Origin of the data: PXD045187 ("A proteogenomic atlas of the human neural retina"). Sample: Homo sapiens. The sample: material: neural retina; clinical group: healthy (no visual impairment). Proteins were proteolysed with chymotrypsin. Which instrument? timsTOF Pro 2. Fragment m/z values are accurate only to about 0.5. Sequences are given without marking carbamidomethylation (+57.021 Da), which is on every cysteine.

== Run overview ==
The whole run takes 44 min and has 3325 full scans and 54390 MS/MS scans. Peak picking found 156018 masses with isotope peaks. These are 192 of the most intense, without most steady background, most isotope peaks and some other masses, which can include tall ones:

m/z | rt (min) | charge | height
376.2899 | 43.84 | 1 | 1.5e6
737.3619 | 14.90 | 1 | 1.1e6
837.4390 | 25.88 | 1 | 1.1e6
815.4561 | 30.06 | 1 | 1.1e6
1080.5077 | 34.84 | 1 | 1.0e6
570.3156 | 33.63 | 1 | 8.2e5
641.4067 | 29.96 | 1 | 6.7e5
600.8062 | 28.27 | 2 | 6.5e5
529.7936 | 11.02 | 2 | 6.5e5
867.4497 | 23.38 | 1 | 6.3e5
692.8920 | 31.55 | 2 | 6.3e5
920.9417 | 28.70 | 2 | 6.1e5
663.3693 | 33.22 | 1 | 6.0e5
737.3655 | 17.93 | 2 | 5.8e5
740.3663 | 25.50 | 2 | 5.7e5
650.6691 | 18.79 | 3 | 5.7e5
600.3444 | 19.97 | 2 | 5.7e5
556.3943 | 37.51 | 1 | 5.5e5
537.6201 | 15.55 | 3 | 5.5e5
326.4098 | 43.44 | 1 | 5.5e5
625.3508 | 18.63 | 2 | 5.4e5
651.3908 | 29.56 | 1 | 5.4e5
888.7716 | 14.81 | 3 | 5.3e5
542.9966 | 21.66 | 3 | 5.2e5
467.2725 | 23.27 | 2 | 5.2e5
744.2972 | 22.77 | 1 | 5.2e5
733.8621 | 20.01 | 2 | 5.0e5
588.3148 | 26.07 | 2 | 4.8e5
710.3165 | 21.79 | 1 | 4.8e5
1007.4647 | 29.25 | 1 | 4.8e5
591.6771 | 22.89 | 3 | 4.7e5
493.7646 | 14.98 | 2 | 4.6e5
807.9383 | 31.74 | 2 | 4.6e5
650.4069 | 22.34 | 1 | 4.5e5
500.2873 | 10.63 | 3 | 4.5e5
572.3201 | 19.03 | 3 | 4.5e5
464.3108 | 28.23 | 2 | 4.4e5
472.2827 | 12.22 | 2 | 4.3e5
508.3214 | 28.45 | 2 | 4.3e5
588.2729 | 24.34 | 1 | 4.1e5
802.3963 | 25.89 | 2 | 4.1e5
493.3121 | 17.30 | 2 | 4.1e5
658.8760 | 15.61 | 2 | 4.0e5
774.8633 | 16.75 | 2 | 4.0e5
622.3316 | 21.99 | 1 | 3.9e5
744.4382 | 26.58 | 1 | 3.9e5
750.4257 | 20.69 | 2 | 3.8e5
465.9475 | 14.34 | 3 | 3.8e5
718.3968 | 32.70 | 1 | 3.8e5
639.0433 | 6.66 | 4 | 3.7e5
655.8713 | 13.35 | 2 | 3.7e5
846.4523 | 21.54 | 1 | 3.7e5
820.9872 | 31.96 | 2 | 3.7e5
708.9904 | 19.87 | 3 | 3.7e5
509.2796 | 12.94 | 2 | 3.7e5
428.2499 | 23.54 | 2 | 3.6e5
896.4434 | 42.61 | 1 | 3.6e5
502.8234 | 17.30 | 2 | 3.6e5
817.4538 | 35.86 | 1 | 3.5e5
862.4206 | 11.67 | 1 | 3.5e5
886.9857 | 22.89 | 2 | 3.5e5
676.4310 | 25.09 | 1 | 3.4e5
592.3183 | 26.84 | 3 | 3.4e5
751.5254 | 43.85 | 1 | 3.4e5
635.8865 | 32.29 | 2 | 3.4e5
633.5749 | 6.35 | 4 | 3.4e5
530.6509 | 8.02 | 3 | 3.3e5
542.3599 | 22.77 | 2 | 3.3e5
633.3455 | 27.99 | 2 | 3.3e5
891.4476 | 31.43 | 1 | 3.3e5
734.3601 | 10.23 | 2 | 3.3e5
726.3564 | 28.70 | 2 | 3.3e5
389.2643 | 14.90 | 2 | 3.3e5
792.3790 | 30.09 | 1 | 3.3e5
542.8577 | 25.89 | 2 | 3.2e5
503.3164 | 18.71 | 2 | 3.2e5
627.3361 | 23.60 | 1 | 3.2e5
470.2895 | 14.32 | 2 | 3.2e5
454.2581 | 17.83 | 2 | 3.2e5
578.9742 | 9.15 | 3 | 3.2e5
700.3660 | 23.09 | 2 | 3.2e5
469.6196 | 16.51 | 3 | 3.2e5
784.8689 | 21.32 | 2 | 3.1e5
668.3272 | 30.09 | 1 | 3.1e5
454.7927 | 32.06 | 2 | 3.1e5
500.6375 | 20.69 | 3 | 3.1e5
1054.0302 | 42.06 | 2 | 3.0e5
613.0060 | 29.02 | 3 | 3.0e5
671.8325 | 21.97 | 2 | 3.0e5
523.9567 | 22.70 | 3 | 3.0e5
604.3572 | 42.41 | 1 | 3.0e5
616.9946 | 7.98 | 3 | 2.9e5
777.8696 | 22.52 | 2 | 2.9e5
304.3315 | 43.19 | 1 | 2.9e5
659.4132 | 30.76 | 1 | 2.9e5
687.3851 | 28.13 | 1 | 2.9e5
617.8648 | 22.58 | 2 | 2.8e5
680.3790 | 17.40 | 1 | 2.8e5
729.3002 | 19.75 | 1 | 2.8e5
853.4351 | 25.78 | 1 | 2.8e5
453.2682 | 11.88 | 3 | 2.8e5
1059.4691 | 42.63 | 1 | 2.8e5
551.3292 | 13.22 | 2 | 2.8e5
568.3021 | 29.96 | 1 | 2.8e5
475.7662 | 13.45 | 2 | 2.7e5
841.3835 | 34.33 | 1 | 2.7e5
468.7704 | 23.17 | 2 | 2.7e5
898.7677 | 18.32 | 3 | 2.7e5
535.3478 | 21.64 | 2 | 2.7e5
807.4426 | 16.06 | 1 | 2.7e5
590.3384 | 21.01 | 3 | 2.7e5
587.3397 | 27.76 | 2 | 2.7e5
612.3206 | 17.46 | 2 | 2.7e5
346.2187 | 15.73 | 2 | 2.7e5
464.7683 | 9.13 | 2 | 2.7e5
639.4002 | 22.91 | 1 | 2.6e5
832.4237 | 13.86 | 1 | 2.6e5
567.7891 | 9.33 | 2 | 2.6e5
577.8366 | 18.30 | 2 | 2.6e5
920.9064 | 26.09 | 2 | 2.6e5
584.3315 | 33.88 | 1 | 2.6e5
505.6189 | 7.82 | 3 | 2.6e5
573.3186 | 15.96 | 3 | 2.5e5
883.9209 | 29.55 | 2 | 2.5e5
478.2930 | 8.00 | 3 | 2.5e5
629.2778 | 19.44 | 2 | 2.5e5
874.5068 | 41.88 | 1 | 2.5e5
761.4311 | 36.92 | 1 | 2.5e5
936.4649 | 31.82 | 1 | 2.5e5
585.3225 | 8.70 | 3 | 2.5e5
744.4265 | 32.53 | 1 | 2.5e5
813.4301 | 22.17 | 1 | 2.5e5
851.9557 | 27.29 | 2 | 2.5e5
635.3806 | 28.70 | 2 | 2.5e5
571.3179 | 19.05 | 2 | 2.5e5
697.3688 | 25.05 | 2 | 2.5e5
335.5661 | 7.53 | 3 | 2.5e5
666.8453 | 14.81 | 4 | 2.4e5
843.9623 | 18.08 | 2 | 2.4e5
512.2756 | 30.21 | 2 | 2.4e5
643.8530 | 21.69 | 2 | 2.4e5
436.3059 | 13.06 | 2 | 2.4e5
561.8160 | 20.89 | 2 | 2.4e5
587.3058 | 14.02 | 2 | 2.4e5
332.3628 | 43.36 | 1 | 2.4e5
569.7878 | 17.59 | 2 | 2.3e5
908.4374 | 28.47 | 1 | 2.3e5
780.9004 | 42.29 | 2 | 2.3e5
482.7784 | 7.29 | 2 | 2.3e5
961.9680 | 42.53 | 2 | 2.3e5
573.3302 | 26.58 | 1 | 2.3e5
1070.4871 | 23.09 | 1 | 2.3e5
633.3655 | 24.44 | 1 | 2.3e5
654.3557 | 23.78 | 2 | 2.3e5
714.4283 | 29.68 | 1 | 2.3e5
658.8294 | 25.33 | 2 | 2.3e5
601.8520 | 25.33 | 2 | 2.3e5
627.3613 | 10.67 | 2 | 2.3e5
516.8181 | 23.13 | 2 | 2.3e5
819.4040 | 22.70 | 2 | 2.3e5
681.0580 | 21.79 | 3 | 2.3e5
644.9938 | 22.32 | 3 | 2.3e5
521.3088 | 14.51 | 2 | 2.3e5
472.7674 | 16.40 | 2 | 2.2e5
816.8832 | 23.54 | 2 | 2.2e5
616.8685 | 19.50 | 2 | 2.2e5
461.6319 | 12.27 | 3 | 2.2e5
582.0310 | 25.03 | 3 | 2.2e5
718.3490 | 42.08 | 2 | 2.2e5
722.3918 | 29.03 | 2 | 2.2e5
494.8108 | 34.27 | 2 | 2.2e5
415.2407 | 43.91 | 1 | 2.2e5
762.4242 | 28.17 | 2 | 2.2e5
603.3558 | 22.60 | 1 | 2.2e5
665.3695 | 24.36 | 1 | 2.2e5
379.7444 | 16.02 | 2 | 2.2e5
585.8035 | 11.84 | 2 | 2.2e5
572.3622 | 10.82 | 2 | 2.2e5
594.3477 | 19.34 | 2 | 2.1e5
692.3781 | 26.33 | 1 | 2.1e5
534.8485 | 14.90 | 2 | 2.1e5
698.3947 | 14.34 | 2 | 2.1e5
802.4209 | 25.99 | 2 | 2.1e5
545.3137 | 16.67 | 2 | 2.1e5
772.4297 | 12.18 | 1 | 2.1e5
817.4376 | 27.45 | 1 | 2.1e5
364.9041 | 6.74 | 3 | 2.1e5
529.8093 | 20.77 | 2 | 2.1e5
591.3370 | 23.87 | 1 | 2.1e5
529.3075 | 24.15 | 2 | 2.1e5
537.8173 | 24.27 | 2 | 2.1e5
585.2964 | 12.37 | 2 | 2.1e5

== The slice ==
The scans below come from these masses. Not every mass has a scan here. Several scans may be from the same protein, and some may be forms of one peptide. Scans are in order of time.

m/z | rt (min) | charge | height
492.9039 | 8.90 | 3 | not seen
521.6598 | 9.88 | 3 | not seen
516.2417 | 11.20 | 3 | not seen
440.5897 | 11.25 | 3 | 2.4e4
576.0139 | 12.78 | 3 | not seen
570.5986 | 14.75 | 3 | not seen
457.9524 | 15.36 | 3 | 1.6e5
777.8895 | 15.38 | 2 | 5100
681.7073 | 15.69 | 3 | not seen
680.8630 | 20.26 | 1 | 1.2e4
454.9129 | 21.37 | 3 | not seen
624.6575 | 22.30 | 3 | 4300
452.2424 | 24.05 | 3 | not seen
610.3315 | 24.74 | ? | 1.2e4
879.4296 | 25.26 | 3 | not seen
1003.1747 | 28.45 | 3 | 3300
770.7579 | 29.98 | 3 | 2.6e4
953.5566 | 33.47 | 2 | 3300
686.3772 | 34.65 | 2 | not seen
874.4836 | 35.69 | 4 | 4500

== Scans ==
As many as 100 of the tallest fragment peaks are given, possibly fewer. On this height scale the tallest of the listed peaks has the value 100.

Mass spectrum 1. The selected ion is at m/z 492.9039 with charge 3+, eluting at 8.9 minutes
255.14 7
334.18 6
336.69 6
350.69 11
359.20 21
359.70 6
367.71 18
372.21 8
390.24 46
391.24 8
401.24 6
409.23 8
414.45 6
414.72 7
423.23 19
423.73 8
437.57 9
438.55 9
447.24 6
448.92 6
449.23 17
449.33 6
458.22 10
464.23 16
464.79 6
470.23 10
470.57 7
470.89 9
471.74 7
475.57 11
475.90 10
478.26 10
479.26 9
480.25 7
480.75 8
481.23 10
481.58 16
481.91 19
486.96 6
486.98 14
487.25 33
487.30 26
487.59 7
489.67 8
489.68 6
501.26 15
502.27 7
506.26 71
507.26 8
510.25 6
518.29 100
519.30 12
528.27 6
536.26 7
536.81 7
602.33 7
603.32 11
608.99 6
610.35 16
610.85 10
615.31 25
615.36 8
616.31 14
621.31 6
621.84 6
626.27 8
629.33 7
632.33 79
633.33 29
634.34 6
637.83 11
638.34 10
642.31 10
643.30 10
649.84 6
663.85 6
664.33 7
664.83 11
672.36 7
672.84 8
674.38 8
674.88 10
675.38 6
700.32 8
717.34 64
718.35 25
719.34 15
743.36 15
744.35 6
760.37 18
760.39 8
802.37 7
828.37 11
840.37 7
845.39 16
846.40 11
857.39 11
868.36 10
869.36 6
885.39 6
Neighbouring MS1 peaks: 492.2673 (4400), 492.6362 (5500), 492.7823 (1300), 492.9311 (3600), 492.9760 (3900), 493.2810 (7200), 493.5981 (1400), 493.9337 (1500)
Sequence: DSRFPNQNQTRN
Conf.: 99%
Not ruled out: none
Marked peaks: b3 or b6 2+ = 359.20, y3 = 390.24, y3 iso1 = 391.24, b7 2+ = 423.23, parent-H2O 3+ = 487.25, y4-NH3 = 501.26, b4 = 506.26, b4 iso1 = 507.26, y4 = 518.29, y4 iso1 = 519.30, b5 = 603.32, y5-NH3 = 615.31, y5 = 632.33, y5 iso1 = 633.33, y10 2+ = 637.83, b6 = 717.34, b6 iso1 = 718.35, y6 = 760.37, b7 = 845.39, b7 iso1 = 846.40

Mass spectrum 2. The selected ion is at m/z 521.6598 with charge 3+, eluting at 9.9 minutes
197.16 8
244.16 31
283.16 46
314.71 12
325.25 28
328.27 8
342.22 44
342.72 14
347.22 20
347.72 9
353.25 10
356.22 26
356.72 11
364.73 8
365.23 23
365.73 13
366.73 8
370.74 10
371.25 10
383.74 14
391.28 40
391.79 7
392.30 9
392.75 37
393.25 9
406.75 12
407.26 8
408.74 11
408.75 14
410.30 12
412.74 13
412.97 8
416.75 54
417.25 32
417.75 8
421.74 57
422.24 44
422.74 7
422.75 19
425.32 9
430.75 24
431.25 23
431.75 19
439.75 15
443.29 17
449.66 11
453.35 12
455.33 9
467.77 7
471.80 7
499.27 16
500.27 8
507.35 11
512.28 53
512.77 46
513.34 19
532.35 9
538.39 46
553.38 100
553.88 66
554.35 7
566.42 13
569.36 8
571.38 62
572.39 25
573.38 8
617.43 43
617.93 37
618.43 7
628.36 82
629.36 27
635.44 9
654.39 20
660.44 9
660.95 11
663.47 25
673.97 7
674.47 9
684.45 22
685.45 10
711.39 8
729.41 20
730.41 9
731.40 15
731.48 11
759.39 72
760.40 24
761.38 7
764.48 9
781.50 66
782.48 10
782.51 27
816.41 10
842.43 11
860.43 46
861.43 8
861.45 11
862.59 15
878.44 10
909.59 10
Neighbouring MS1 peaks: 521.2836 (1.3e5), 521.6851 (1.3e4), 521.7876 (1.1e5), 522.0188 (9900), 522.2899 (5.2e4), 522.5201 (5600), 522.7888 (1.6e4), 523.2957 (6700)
Sequence: TDIKPVKPIKAKPQ
Conf.: 99%
Not ruled out: none
Marked peaks: y2 = 244.16, y7 2+ = 391.28, y4-H2O = 425.32, y4 = 443.29, y8 2+ = 455.33, y10 2+ or y5-H2O = 553.38, y5 = 571.38, y5 iso1 = 572.39, y11 2+ = 617.43, b6 = 654.39, b12 2+ = 660.44, y12 2+ = 673.97, y6 = 684.45, y6 iso1 = 685.45, y13 2+ = 731.40, y7 = 781.50, y8 = 909.59

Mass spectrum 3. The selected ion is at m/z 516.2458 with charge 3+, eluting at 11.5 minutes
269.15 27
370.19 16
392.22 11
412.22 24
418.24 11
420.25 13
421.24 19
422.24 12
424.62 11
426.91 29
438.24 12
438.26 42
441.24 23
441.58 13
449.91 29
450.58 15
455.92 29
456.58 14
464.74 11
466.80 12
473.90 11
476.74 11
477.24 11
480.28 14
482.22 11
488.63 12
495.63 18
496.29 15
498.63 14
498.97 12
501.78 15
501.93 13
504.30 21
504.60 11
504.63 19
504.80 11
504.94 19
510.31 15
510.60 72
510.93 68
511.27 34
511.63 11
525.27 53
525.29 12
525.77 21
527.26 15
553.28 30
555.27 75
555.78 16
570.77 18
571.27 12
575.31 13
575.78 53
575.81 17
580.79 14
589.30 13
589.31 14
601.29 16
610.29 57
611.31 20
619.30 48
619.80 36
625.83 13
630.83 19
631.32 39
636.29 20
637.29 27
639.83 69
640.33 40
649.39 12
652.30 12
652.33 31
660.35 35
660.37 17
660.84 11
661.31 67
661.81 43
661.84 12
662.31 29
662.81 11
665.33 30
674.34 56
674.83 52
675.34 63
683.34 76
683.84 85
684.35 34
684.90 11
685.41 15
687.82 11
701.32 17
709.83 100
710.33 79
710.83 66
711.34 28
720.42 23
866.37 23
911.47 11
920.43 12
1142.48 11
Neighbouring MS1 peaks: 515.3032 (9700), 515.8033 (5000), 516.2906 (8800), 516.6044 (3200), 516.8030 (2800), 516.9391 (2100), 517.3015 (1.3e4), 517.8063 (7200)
Sequence: KPPDDKMVHETSY
Conf.: 99%
Not ruled out: none
Marked peaks: y2 = 269.15, y3 = 370.19, b4-H2O = 420.25, b4 = 438.26, parent-H2O 3+ = 510.60, b5 = 553.28, y9 2+ = 555.27, b10 2+ = 589.31, y5 = 636.29, b11 2+ = 639.83, y11 2+ = 661.31, b12 2+ = 683.34, y12 2+ = 709.83, y7 = 866.37, b8 = 911.47

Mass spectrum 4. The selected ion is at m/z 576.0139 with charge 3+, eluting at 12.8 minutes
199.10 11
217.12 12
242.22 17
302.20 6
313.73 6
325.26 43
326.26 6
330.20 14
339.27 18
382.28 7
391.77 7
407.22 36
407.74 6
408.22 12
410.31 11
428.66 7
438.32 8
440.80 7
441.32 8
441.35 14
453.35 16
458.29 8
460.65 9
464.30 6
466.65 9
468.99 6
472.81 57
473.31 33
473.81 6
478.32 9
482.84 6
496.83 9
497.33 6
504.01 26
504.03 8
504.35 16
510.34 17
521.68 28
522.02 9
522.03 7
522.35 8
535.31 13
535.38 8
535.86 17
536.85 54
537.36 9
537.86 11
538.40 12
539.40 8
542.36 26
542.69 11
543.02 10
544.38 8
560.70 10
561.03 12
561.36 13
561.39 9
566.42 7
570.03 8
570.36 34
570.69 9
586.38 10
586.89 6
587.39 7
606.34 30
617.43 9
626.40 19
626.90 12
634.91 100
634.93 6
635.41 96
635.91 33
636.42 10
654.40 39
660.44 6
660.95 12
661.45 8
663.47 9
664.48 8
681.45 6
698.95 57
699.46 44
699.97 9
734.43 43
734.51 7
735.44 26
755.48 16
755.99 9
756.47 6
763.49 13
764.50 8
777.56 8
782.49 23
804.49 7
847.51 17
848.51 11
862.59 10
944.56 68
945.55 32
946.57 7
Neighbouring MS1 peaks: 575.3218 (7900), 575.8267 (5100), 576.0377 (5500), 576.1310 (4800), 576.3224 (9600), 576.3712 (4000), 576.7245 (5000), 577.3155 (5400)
Compared with scan 2, the neutral mass is about 163.06 Da heavier. The peaks in common include that scan's b6 and b12 2+. Shifted by that mass: scan 2's y2 to 407.22 (y3 here), y4 to 606.34 (y5 here), y5 to 734.43 (y6 here), y6 to 847.51 (y7 here), y7 to 944.56 (y8 here).
Sequence: TDIKPVKPIKAKPQY
Conf.: 99%
Not ruled out: none
Marked peaks: b2-H2O = 199.10, b2 = 217.12, a3 = 302.20, b3 = 330.20, b7 2+ = 391.77, y3 = 407.22, b4 = 458.29, y8 2+ = 472.81, b9 2+ = 496.83, y4 = 535.31, y9 2+ = 536.85, b10 2+ = 561.03, parent-H2O 3+ = 570.36, y10 2+ = 586.38, y5 = 606.34, y11 2+ = 634.91, b6 = 654.40, b12 2+ = 660.44, y12 2+ = 698.95, y6 = 734.43, y13 2+ = 755.48, b7 = 782.49, y7 = 847.51, y7 iso1 = 848.51, y8 = 944.56, y8 iso1 = 945.55

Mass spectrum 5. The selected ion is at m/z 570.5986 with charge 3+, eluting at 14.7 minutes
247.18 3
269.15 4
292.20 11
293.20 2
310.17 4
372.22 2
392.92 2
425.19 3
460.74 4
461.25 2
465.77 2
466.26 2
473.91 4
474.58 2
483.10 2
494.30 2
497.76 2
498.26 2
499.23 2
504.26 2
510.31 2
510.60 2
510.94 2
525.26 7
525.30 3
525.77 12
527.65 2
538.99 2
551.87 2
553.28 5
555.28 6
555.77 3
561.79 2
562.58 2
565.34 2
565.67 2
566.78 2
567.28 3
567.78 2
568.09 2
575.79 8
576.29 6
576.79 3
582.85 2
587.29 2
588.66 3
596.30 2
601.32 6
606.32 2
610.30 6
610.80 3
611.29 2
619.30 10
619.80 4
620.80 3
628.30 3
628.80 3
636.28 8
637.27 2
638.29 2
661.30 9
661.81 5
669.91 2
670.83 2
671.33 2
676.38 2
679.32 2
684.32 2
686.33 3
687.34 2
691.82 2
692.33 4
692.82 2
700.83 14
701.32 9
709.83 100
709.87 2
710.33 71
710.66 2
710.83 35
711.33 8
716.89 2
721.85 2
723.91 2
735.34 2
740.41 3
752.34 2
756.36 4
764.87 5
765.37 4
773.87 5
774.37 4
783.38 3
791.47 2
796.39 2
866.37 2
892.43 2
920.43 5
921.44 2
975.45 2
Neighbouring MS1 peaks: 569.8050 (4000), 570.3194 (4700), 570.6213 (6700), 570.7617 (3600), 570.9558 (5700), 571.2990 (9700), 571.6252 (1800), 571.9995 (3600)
Against scan 3, this peptide measures about 163.06 Da heavier. The peaks in common include that scan's y2, y5, y9 2+, y11 2+ and y12 2+. Shifted by that mass: that scan's b4 to 601.32 (b5 here).
Sequence: YKPPDDKMVHETSY
Conf.: 99%
Not ruled out: none
Marked peaks: y2 = 269.15, b2 = 292.20, y4 = 499.23, y9 2+ = 555.28, b5 = 601.32, y5-NH3 = 619.30, y5 = 636.28, y5 iso1 = 637.27, y11 2+ = 661.30, y12-H2O 2+ = 700.83, y12 2+ = 709.83, y13 2+ = 773.87

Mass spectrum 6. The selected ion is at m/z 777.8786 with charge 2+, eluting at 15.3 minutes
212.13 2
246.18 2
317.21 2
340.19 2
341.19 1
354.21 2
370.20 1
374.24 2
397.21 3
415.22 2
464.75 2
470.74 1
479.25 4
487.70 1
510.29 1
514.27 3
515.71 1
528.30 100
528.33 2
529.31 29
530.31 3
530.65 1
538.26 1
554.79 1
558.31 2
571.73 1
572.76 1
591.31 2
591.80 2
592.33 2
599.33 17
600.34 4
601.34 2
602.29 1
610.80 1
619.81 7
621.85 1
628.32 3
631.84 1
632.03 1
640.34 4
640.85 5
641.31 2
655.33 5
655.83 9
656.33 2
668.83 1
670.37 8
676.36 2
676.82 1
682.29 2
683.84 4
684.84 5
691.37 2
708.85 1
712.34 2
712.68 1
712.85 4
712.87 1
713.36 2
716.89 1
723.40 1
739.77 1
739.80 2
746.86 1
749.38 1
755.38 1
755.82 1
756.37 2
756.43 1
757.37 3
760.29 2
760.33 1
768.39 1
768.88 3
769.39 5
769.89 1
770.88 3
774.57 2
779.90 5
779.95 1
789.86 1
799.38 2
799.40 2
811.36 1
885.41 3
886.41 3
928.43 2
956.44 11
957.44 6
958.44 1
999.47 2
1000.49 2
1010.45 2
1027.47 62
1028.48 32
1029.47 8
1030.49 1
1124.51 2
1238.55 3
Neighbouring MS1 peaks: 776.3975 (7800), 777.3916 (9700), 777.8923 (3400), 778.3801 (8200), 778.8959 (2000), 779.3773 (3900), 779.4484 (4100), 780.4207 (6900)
Sequence: AAEAREQEAAPGGAGGL
Conf.: 99%
Not ruled out: none
Marked peaks: y3 = 246.18, y5 = 374.24, b10 2+ = 514.27, y7 = 528.30, y8 = 599.33, b13 2+ = 619.81, b6 = 628.32, b14 2+ = 655.33, y9 = 670.37, b15 2+ = 683.84, b16 2+ = 712.34, parent-H2O 2+ = 768.88, b8 = 885.41, a9 = 928.43, b9 = 956.44, b9 iso1 = 957.44, b10 = 1027.47, b10 iso1 = 1028.48, b13 = 1238.55

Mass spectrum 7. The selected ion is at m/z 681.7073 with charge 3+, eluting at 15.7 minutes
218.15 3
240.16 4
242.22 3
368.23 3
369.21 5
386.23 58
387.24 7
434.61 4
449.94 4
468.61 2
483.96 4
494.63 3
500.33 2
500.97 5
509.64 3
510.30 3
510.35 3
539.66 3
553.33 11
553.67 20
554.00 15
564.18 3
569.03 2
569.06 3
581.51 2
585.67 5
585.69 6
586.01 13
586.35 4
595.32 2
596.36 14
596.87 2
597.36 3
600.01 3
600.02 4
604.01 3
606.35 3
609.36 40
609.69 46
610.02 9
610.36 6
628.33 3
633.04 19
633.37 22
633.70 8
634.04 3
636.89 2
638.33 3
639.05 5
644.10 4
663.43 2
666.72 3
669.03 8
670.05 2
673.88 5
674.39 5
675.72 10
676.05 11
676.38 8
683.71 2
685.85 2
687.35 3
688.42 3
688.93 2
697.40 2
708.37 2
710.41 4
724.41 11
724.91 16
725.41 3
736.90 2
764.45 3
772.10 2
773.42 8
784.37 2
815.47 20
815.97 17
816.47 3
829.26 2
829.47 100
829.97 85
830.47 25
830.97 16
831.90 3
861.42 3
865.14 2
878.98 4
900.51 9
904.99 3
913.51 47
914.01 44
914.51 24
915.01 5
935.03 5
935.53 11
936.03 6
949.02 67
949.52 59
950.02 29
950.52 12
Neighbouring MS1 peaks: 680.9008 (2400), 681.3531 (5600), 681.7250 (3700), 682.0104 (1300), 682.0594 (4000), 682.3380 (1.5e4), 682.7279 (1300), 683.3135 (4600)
Sequence: IVRRAEGLGHEQTPLPAAQ
Conf.: 99%
Not ruled out: none
Marked peaks: y2 = 218.15, y4 = 386.23, y4 iso1 = 387.24, b16 3+ = 586.01, y6 or b5 = 596.36, b11 2+ = 610.02, b18 3+ = 633.37, parent-H2O 3+ = 676.05, y7 = 697.40, y14 2+ or b13 2+ = 724.41, b15 2+ = 829.47, b17 2+ = 913.51, b18 2+ = 949.02

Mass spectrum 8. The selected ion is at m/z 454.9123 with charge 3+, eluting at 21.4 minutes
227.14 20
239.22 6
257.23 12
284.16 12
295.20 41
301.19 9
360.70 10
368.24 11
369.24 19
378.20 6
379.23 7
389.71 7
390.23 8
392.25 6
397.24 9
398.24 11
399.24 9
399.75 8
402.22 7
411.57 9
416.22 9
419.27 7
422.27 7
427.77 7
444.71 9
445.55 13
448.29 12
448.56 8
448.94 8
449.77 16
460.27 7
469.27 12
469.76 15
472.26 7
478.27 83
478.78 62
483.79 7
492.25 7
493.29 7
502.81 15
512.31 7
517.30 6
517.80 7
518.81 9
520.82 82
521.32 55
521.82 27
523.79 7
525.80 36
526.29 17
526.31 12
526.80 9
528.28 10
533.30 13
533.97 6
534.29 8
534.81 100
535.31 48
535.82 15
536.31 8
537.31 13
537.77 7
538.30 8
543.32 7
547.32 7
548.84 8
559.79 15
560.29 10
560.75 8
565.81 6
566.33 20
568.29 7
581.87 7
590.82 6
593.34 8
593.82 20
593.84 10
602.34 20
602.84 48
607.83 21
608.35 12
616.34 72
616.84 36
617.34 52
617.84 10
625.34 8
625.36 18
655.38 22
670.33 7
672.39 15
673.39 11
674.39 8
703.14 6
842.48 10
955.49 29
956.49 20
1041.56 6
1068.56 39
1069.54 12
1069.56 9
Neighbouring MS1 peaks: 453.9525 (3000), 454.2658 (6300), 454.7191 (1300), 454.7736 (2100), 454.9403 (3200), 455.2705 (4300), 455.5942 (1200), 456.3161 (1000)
Sequence: KKQEGTPEGLYL
Conf.: 99%
Not ruled out: none
Marked peaks: b2-H2O = 239.22, b2 = 257.23, y2 = 295.20, b3-NH3 = 368.24, y3-H2O = 390.23, b8 2+ = 449.77, b9 2+ = 478.27, b10-H2O 2+ = 525.80, b10 2+ = 534.81, b11 2+ = 616.34, b6 = 672.39, b9 = 955.49, b9 iso1 = 956.49, b10 = 1068.56, b10 iso1 = 1069.54

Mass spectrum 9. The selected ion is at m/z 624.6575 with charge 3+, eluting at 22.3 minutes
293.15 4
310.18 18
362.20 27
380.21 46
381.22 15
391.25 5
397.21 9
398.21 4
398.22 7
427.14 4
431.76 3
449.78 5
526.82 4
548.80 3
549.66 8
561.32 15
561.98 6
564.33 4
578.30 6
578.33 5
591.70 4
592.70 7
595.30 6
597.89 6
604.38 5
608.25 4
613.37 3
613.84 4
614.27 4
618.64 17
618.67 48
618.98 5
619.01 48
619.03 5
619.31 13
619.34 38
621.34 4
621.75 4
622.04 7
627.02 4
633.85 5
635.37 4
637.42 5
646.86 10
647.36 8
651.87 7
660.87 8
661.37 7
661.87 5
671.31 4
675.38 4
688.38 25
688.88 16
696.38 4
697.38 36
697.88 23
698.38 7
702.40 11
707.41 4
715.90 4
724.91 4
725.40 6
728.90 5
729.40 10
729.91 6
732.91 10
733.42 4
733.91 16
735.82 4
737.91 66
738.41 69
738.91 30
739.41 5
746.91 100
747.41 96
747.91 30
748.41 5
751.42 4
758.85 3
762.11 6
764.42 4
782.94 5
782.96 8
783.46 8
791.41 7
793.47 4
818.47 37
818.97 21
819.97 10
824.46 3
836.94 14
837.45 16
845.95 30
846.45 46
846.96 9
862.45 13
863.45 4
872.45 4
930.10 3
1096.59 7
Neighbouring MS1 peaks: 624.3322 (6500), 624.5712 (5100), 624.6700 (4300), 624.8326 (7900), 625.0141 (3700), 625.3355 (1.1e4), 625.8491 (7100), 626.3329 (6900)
Sequence: TAHSPTPVAPHPVTVPTY
Conf.: 95%
Not ruled out: none
Marked peaks: b3 = 310.18, y3-H2O = 362.20, y3 = 380.21, y3 iso1 = 381.22, b4 = 397.21, b6 = 595.30, parent-H2O 3+ = 618.67, b13 2+ = 646.86, b14-H2O 2+ = 688.38, b14 2+ = 697.38, y14-H2O 2+ = 729.40, y14 2+ = 738.41, b15 2+ = 746.91, b8 = 791.41, b17-H2O 2+ = 836.94, b17 2+ = 845.95, b9 = 862.45, b9 iso1 = 863.45, b11 = 1096.59

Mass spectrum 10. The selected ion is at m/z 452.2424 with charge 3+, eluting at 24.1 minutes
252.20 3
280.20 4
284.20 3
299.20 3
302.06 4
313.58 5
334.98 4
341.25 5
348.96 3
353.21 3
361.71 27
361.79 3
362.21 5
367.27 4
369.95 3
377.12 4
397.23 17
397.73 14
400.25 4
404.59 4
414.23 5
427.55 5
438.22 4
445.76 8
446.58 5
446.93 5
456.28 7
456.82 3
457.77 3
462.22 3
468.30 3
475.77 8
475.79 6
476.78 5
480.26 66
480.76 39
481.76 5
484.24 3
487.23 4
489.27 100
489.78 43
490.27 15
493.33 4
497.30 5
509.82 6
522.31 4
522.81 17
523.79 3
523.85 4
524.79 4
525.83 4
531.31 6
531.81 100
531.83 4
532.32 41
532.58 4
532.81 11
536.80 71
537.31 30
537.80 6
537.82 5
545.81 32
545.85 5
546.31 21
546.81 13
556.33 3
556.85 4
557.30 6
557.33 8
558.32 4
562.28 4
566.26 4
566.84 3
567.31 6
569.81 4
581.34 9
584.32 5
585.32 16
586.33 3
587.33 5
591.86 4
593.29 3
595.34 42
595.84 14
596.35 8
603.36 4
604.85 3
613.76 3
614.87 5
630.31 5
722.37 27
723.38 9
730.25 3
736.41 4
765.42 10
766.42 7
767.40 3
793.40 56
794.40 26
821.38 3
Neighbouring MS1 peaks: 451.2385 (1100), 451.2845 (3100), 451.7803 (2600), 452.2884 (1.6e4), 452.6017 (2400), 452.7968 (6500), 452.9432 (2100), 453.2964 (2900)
Sequence: RVAEEHAPSIVF
Conf.: 99%
Not ruled out: none
Marked peaks: b6 2+ = 361.71, b7 2+ = 397.23, b4 = 456.28, b9-H2O 2+ = 480.26, b9 2+ = 489.27, b10-H2O 2+ = 536.80, b10 2+ = 545.81, a5 = 557.33, y5 = 562.28, b5 = 585.32, b5 iso1 = 586.33, b11 2+ = 595.34, b6 = 722.37, b6 iso1 = 723.38, b7 = 793.40, b7 iso1 = 794.40

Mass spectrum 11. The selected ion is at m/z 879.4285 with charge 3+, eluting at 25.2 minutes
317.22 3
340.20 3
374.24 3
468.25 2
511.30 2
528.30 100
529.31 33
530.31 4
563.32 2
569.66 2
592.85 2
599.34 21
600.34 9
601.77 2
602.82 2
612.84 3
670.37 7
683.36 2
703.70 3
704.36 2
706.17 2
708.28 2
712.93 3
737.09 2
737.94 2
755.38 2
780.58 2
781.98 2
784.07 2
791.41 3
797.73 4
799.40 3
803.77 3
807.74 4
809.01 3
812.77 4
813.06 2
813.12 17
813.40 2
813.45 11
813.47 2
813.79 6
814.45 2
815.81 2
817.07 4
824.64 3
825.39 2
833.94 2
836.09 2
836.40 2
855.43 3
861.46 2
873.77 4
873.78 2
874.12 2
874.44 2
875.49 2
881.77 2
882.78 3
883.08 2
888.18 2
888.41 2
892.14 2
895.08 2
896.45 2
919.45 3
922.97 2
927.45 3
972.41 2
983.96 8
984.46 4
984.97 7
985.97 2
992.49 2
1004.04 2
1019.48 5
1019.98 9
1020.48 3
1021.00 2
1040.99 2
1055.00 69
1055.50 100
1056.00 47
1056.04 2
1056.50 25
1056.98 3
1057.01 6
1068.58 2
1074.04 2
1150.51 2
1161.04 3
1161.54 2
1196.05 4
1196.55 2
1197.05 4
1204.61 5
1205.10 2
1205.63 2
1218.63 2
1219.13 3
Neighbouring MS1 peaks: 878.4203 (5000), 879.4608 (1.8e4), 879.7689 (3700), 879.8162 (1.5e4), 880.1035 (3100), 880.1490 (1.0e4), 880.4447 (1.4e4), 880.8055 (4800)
Against scan 6, the neutral mass is about 1081.52 Da heavier. The peaks in common include scan 6's y5, y7, y8 and y9. Shifted by that mass, divided by the ion's charge: scan 6's b10 2+ to 1055.50 (b19 2+ here), b14 2+ to 1196.05 (b23 2+ here).
Sequence: SQERWPVQAAAEAREQEAAPGGAGGL
Conf.: 99%
Not ruled out: none
Marked peaks: y5 = 374.24, y7 = 528.30, y7 iso1 = 529.31, y8 = 599.34, y8 iso1 = 600.34, b11 2+ = 612.84, y9 = 670.37, b13 2+ = 712.93, y10 = 799.40, y18 2+ = 813.12, b16 2+ = 919.45, y11 = 927.45, b17 2+ = 983.96, b18 2+ = 1019.98, b19 2+ = 1055.50, y12 = 1056.50, b23 2+ = 1196.05

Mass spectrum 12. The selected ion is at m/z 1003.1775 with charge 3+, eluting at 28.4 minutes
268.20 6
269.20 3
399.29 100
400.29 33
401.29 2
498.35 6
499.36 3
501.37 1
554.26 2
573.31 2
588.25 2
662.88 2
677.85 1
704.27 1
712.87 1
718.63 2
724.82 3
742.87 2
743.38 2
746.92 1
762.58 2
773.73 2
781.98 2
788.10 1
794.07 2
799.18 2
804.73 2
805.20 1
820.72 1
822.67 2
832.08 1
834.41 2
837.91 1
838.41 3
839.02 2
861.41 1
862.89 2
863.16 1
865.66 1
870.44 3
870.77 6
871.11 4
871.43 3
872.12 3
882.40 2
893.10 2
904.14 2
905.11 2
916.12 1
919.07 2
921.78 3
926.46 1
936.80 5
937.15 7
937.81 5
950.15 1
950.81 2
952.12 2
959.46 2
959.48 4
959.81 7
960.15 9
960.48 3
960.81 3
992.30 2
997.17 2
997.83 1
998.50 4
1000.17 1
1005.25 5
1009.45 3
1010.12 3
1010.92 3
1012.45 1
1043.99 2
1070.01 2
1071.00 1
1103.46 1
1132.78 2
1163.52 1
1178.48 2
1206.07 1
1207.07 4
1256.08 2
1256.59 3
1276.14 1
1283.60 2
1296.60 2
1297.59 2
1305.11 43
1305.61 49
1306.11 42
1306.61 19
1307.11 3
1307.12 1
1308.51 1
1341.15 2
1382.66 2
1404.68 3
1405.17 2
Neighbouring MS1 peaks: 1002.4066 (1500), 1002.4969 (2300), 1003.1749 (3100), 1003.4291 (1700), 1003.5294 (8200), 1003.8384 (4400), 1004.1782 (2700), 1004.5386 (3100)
Sequence: AQPVSDSSKTQGPVATEPDKDQGSVVPGLL
Conf.: 90%
Not ruled out: none
Marked peaks: y4 = 399.29, y4 iso1 = 400.29, y5 = 498.35, y17 2+ = 862.89, b26 2+ = 1305.61, y28 2+ = 1404.68

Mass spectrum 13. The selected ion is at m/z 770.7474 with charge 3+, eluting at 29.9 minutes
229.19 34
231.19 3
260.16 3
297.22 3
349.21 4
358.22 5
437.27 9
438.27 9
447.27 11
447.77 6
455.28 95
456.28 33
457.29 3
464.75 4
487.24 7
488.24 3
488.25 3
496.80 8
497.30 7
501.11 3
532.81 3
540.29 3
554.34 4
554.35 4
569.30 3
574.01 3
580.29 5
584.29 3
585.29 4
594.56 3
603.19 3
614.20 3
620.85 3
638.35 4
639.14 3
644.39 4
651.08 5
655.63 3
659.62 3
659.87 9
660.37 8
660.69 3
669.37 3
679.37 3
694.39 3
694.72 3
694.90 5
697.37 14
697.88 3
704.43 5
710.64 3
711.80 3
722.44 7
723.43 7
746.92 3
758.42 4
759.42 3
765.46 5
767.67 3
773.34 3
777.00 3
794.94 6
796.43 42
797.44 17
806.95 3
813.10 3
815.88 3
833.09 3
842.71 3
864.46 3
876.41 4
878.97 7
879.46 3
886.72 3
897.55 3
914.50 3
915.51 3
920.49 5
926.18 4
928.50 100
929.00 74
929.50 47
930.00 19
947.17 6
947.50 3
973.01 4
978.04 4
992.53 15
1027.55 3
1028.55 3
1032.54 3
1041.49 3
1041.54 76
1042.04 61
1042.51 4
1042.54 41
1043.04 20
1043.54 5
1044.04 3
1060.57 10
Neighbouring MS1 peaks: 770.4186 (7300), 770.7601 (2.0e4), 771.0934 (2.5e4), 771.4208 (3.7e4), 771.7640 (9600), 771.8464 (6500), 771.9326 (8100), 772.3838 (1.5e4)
Sequence: KDQDPLVPVPAKDQGPAVPEPL
Conf.: 99%
Not ruled out: none
Marked peaks: y2 = 229.19, y3 = 358.22, y4-H2O = 437.27, b8 2+ = 447.27, y4 = 455.28, y4 iso1 = 456.28, b4 = 487.24, b4 iso1 = 488.24, y5 = 554.35, b5 = 584.29, y13 2+ = 659.87, b6-H2O = 679.37, b6 = 697.37, y7-H2O = 704.43, y7 = 722.44, b7 = 796.43, b7 iso1 = 797.44, b18 2+ = 928.50, b9 = 992.53, b20 2+ = 1041.54

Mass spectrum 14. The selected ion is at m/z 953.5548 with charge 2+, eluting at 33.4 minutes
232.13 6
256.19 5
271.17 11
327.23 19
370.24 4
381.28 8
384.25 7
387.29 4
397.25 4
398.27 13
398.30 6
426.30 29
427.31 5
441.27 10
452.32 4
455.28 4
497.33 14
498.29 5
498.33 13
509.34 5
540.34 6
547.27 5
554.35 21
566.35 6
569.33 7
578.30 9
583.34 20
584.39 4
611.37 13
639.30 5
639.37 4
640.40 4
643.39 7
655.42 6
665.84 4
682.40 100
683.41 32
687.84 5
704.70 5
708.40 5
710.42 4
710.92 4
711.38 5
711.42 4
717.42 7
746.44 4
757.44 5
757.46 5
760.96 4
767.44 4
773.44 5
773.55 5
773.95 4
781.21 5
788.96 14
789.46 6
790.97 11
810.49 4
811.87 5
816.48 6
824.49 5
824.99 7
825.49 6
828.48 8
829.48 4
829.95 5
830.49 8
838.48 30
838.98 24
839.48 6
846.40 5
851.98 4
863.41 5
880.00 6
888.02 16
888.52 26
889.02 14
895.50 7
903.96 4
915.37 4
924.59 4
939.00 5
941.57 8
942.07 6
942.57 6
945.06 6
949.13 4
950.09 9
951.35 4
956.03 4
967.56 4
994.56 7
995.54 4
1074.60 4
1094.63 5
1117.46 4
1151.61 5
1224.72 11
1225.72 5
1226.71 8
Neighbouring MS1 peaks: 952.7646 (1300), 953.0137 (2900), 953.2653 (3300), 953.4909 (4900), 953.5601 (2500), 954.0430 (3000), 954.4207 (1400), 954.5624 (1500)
Sequence: ALAAVAGGAPSVGIKAANGVVL
Conf.: 98%
Not ruled out: none
Marked peaks: b3 = 256.19, b4 = 327.23, y4 = 387.29, a5 = 398.27, b5 = 426.30, b5 iso1 = 427.31, b6 = 497.33, b6 iso1 = 498.29, b7 = 554.35, a8 = 583.34, b8 = 611.37, y7 = 643.39, b9 = 682.40, b9 iso1 = 683.41, b19 2+ = 788.96, a11 or b20 2+ = 838.48, b21 2+ = 888.02, y10-NH3 = 924.59, y10 = 941.57, y13 = 1224.72, y13 iso1 = 1225.72

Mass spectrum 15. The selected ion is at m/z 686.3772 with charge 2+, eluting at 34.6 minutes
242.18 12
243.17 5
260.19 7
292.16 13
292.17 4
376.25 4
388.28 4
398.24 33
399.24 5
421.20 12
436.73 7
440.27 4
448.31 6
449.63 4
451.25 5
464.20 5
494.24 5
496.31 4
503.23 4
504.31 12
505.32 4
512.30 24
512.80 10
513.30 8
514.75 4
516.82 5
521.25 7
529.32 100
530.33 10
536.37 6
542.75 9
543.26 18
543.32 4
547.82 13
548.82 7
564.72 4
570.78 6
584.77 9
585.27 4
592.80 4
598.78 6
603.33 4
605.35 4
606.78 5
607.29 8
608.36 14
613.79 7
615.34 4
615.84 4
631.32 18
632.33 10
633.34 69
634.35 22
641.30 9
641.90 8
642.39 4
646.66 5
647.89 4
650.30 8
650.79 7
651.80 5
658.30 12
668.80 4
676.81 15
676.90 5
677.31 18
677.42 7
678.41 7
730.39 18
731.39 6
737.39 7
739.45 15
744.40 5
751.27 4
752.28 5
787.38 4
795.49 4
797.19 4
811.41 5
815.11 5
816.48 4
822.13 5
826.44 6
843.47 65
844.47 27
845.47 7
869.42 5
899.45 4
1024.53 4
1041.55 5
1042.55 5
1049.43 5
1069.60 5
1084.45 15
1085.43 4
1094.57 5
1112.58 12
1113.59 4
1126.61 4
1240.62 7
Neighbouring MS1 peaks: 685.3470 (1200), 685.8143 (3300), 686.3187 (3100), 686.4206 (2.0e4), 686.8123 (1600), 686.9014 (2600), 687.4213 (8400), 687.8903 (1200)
Sequence: LVYQEPIPTAQL
Conf.: 99%
Not ruled out: none
Marked peaks: y2-H2O = 242.18, y2 = 260.19, b3 = 376.25, b4 = 504.31, b4 iso1 = 505.32, y5-NH3 = 512.30, y5 = 529.32, y5 iso1 = 530.33, a5 = 605.35, b5-H2O = 615.34, b5 = 633.34, b5 iso1 = 634.35, parent-H2O 2+ = 677.31, b6 = 730.39, b6 iso1 = 731.39, y7 = 739.45, b7-NH3 = 826.44, b7 = 843.47, b7 iso1 = 844.47, b9-NH3 = 1024.53, b9 = 1041.55, b10-H2O = 1094.57, b10 = 1112.58, b10 iso1 = 1113.59

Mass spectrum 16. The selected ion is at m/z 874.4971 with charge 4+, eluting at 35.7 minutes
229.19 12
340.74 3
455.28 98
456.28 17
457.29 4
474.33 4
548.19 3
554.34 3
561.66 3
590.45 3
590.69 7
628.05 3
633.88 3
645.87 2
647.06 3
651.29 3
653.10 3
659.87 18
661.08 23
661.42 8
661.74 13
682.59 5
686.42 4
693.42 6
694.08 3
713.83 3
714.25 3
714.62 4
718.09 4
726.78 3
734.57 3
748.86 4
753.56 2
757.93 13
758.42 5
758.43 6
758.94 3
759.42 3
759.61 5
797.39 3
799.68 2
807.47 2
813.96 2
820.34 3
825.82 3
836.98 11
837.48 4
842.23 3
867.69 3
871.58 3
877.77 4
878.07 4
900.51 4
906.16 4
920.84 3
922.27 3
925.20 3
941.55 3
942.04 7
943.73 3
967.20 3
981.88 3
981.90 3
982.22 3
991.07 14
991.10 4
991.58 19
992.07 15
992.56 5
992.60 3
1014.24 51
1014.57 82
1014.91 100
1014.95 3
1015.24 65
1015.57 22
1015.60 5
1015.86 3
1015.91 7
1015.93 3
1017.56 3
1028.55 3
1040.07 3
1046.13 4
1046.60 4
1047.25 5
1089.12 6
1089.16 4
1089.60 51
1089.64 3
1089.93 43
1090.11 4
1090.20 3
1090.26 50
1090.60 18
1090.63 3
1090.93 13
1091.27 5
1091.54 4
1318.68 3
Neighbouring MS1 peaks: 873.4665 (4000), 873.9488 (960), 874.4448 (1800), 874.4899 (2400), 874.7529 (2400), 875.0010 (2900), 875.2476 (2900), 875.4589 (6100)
Against scan 13, this peptide measures about 1184.74 Da heavier. Shared peaks include scan 13's y2, y4, y5 and y13 2+.
Sequence: KNQVPIVPVPLKDQDPLVPVPAKDQGPAVPEPL
Conf.: 90%
Not ruled out: none
Marked peaks: y2 = 229.19, y4 = 455.28, y4 iso1 = 456.28, y5 = 554.34, y13 2+ = 659.87, b18 3+ = 661.08, y15 2+ = 757.93, y16 2+ = 807.47, b18 2+ = 991.58, b29 3+ = 1014.57, b20 2+ or b31 3+ = 1089.60, y13 = 1318.68

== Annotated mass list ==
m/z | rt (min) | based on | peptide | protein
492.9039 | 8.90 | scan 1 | DSRFPNQNQTRN | COX6B1
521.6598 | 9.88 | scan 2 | TDIKPVKPIKAKPQ | MAP6
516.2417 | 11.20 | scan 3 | KPPDDKMVHETSY | MAP6
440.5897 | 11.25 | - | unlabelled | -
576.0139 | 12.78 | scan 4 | TDIKPVKPIKAKPQY | MAP6
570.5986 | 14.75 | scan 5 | YKPPDDKMVHETSY | MAP6
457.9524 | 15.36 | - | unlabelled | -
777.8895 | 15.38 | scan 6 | AAEAREQEAAPGGAGGL | MAP6
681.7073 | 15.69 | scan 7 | IVRRAEGLGHEQTPLPAAQ | MAP6
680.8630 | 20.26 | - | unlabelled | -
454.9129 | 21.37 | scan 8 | KKQEGTPEGLYL | PSMC1
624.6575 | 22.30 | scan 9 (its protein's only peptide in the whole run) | TAHSPTPVAPHPVTVPTY | FAM168B (rests on one peptide)
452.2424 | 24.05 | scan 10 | RVAEEHAPSIVF | PSMC1
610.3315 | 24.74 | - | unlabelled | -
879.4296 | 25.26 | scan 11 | SQERWPVQAAAEAREQEAAPGGAGGL | MAP6
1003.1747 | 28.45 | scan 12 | AQPVSDSSKTQGPVATEPDKDQGSVVPGLL | MAP6
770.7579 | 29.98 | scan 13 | KDQDPLVPVPAKDQGPAVPEPL | MAP6
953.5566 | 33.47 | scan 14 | ALAAVAGGAPSVGIKAANGVVL | PSMA2
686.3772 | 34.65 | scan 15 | LVYQEPIPTAQL | PSMA2
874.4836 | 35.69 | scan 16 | KNQVPIVPVPLKDQDPLVPVPAKDQGPAVPEPL | MAP6

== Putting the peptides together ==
- Scans 2, 3, 4, 5, 6, 7, 11, 12, 13 and 16: 10 peptides of Microtubule-associated protein 6 (MAP6, Q96JE9). These scans cover residues 200-225, 247-265, 309-336, 442-471 and 747-779 of its 813 residues.
- Scans 8 and 10: 2 peptides of 26S proteasome regulatory subunit 4 (PSMC1, P62191). These scans cover residues 272-283 and 429-440 of its 440 residues.
- Scans 14 and 15: 2 peptides of Proteasome subunit alpha type-2 (PSMA2, P25787). These scans cover residues 25-46 and 99-110 of its 234 residues.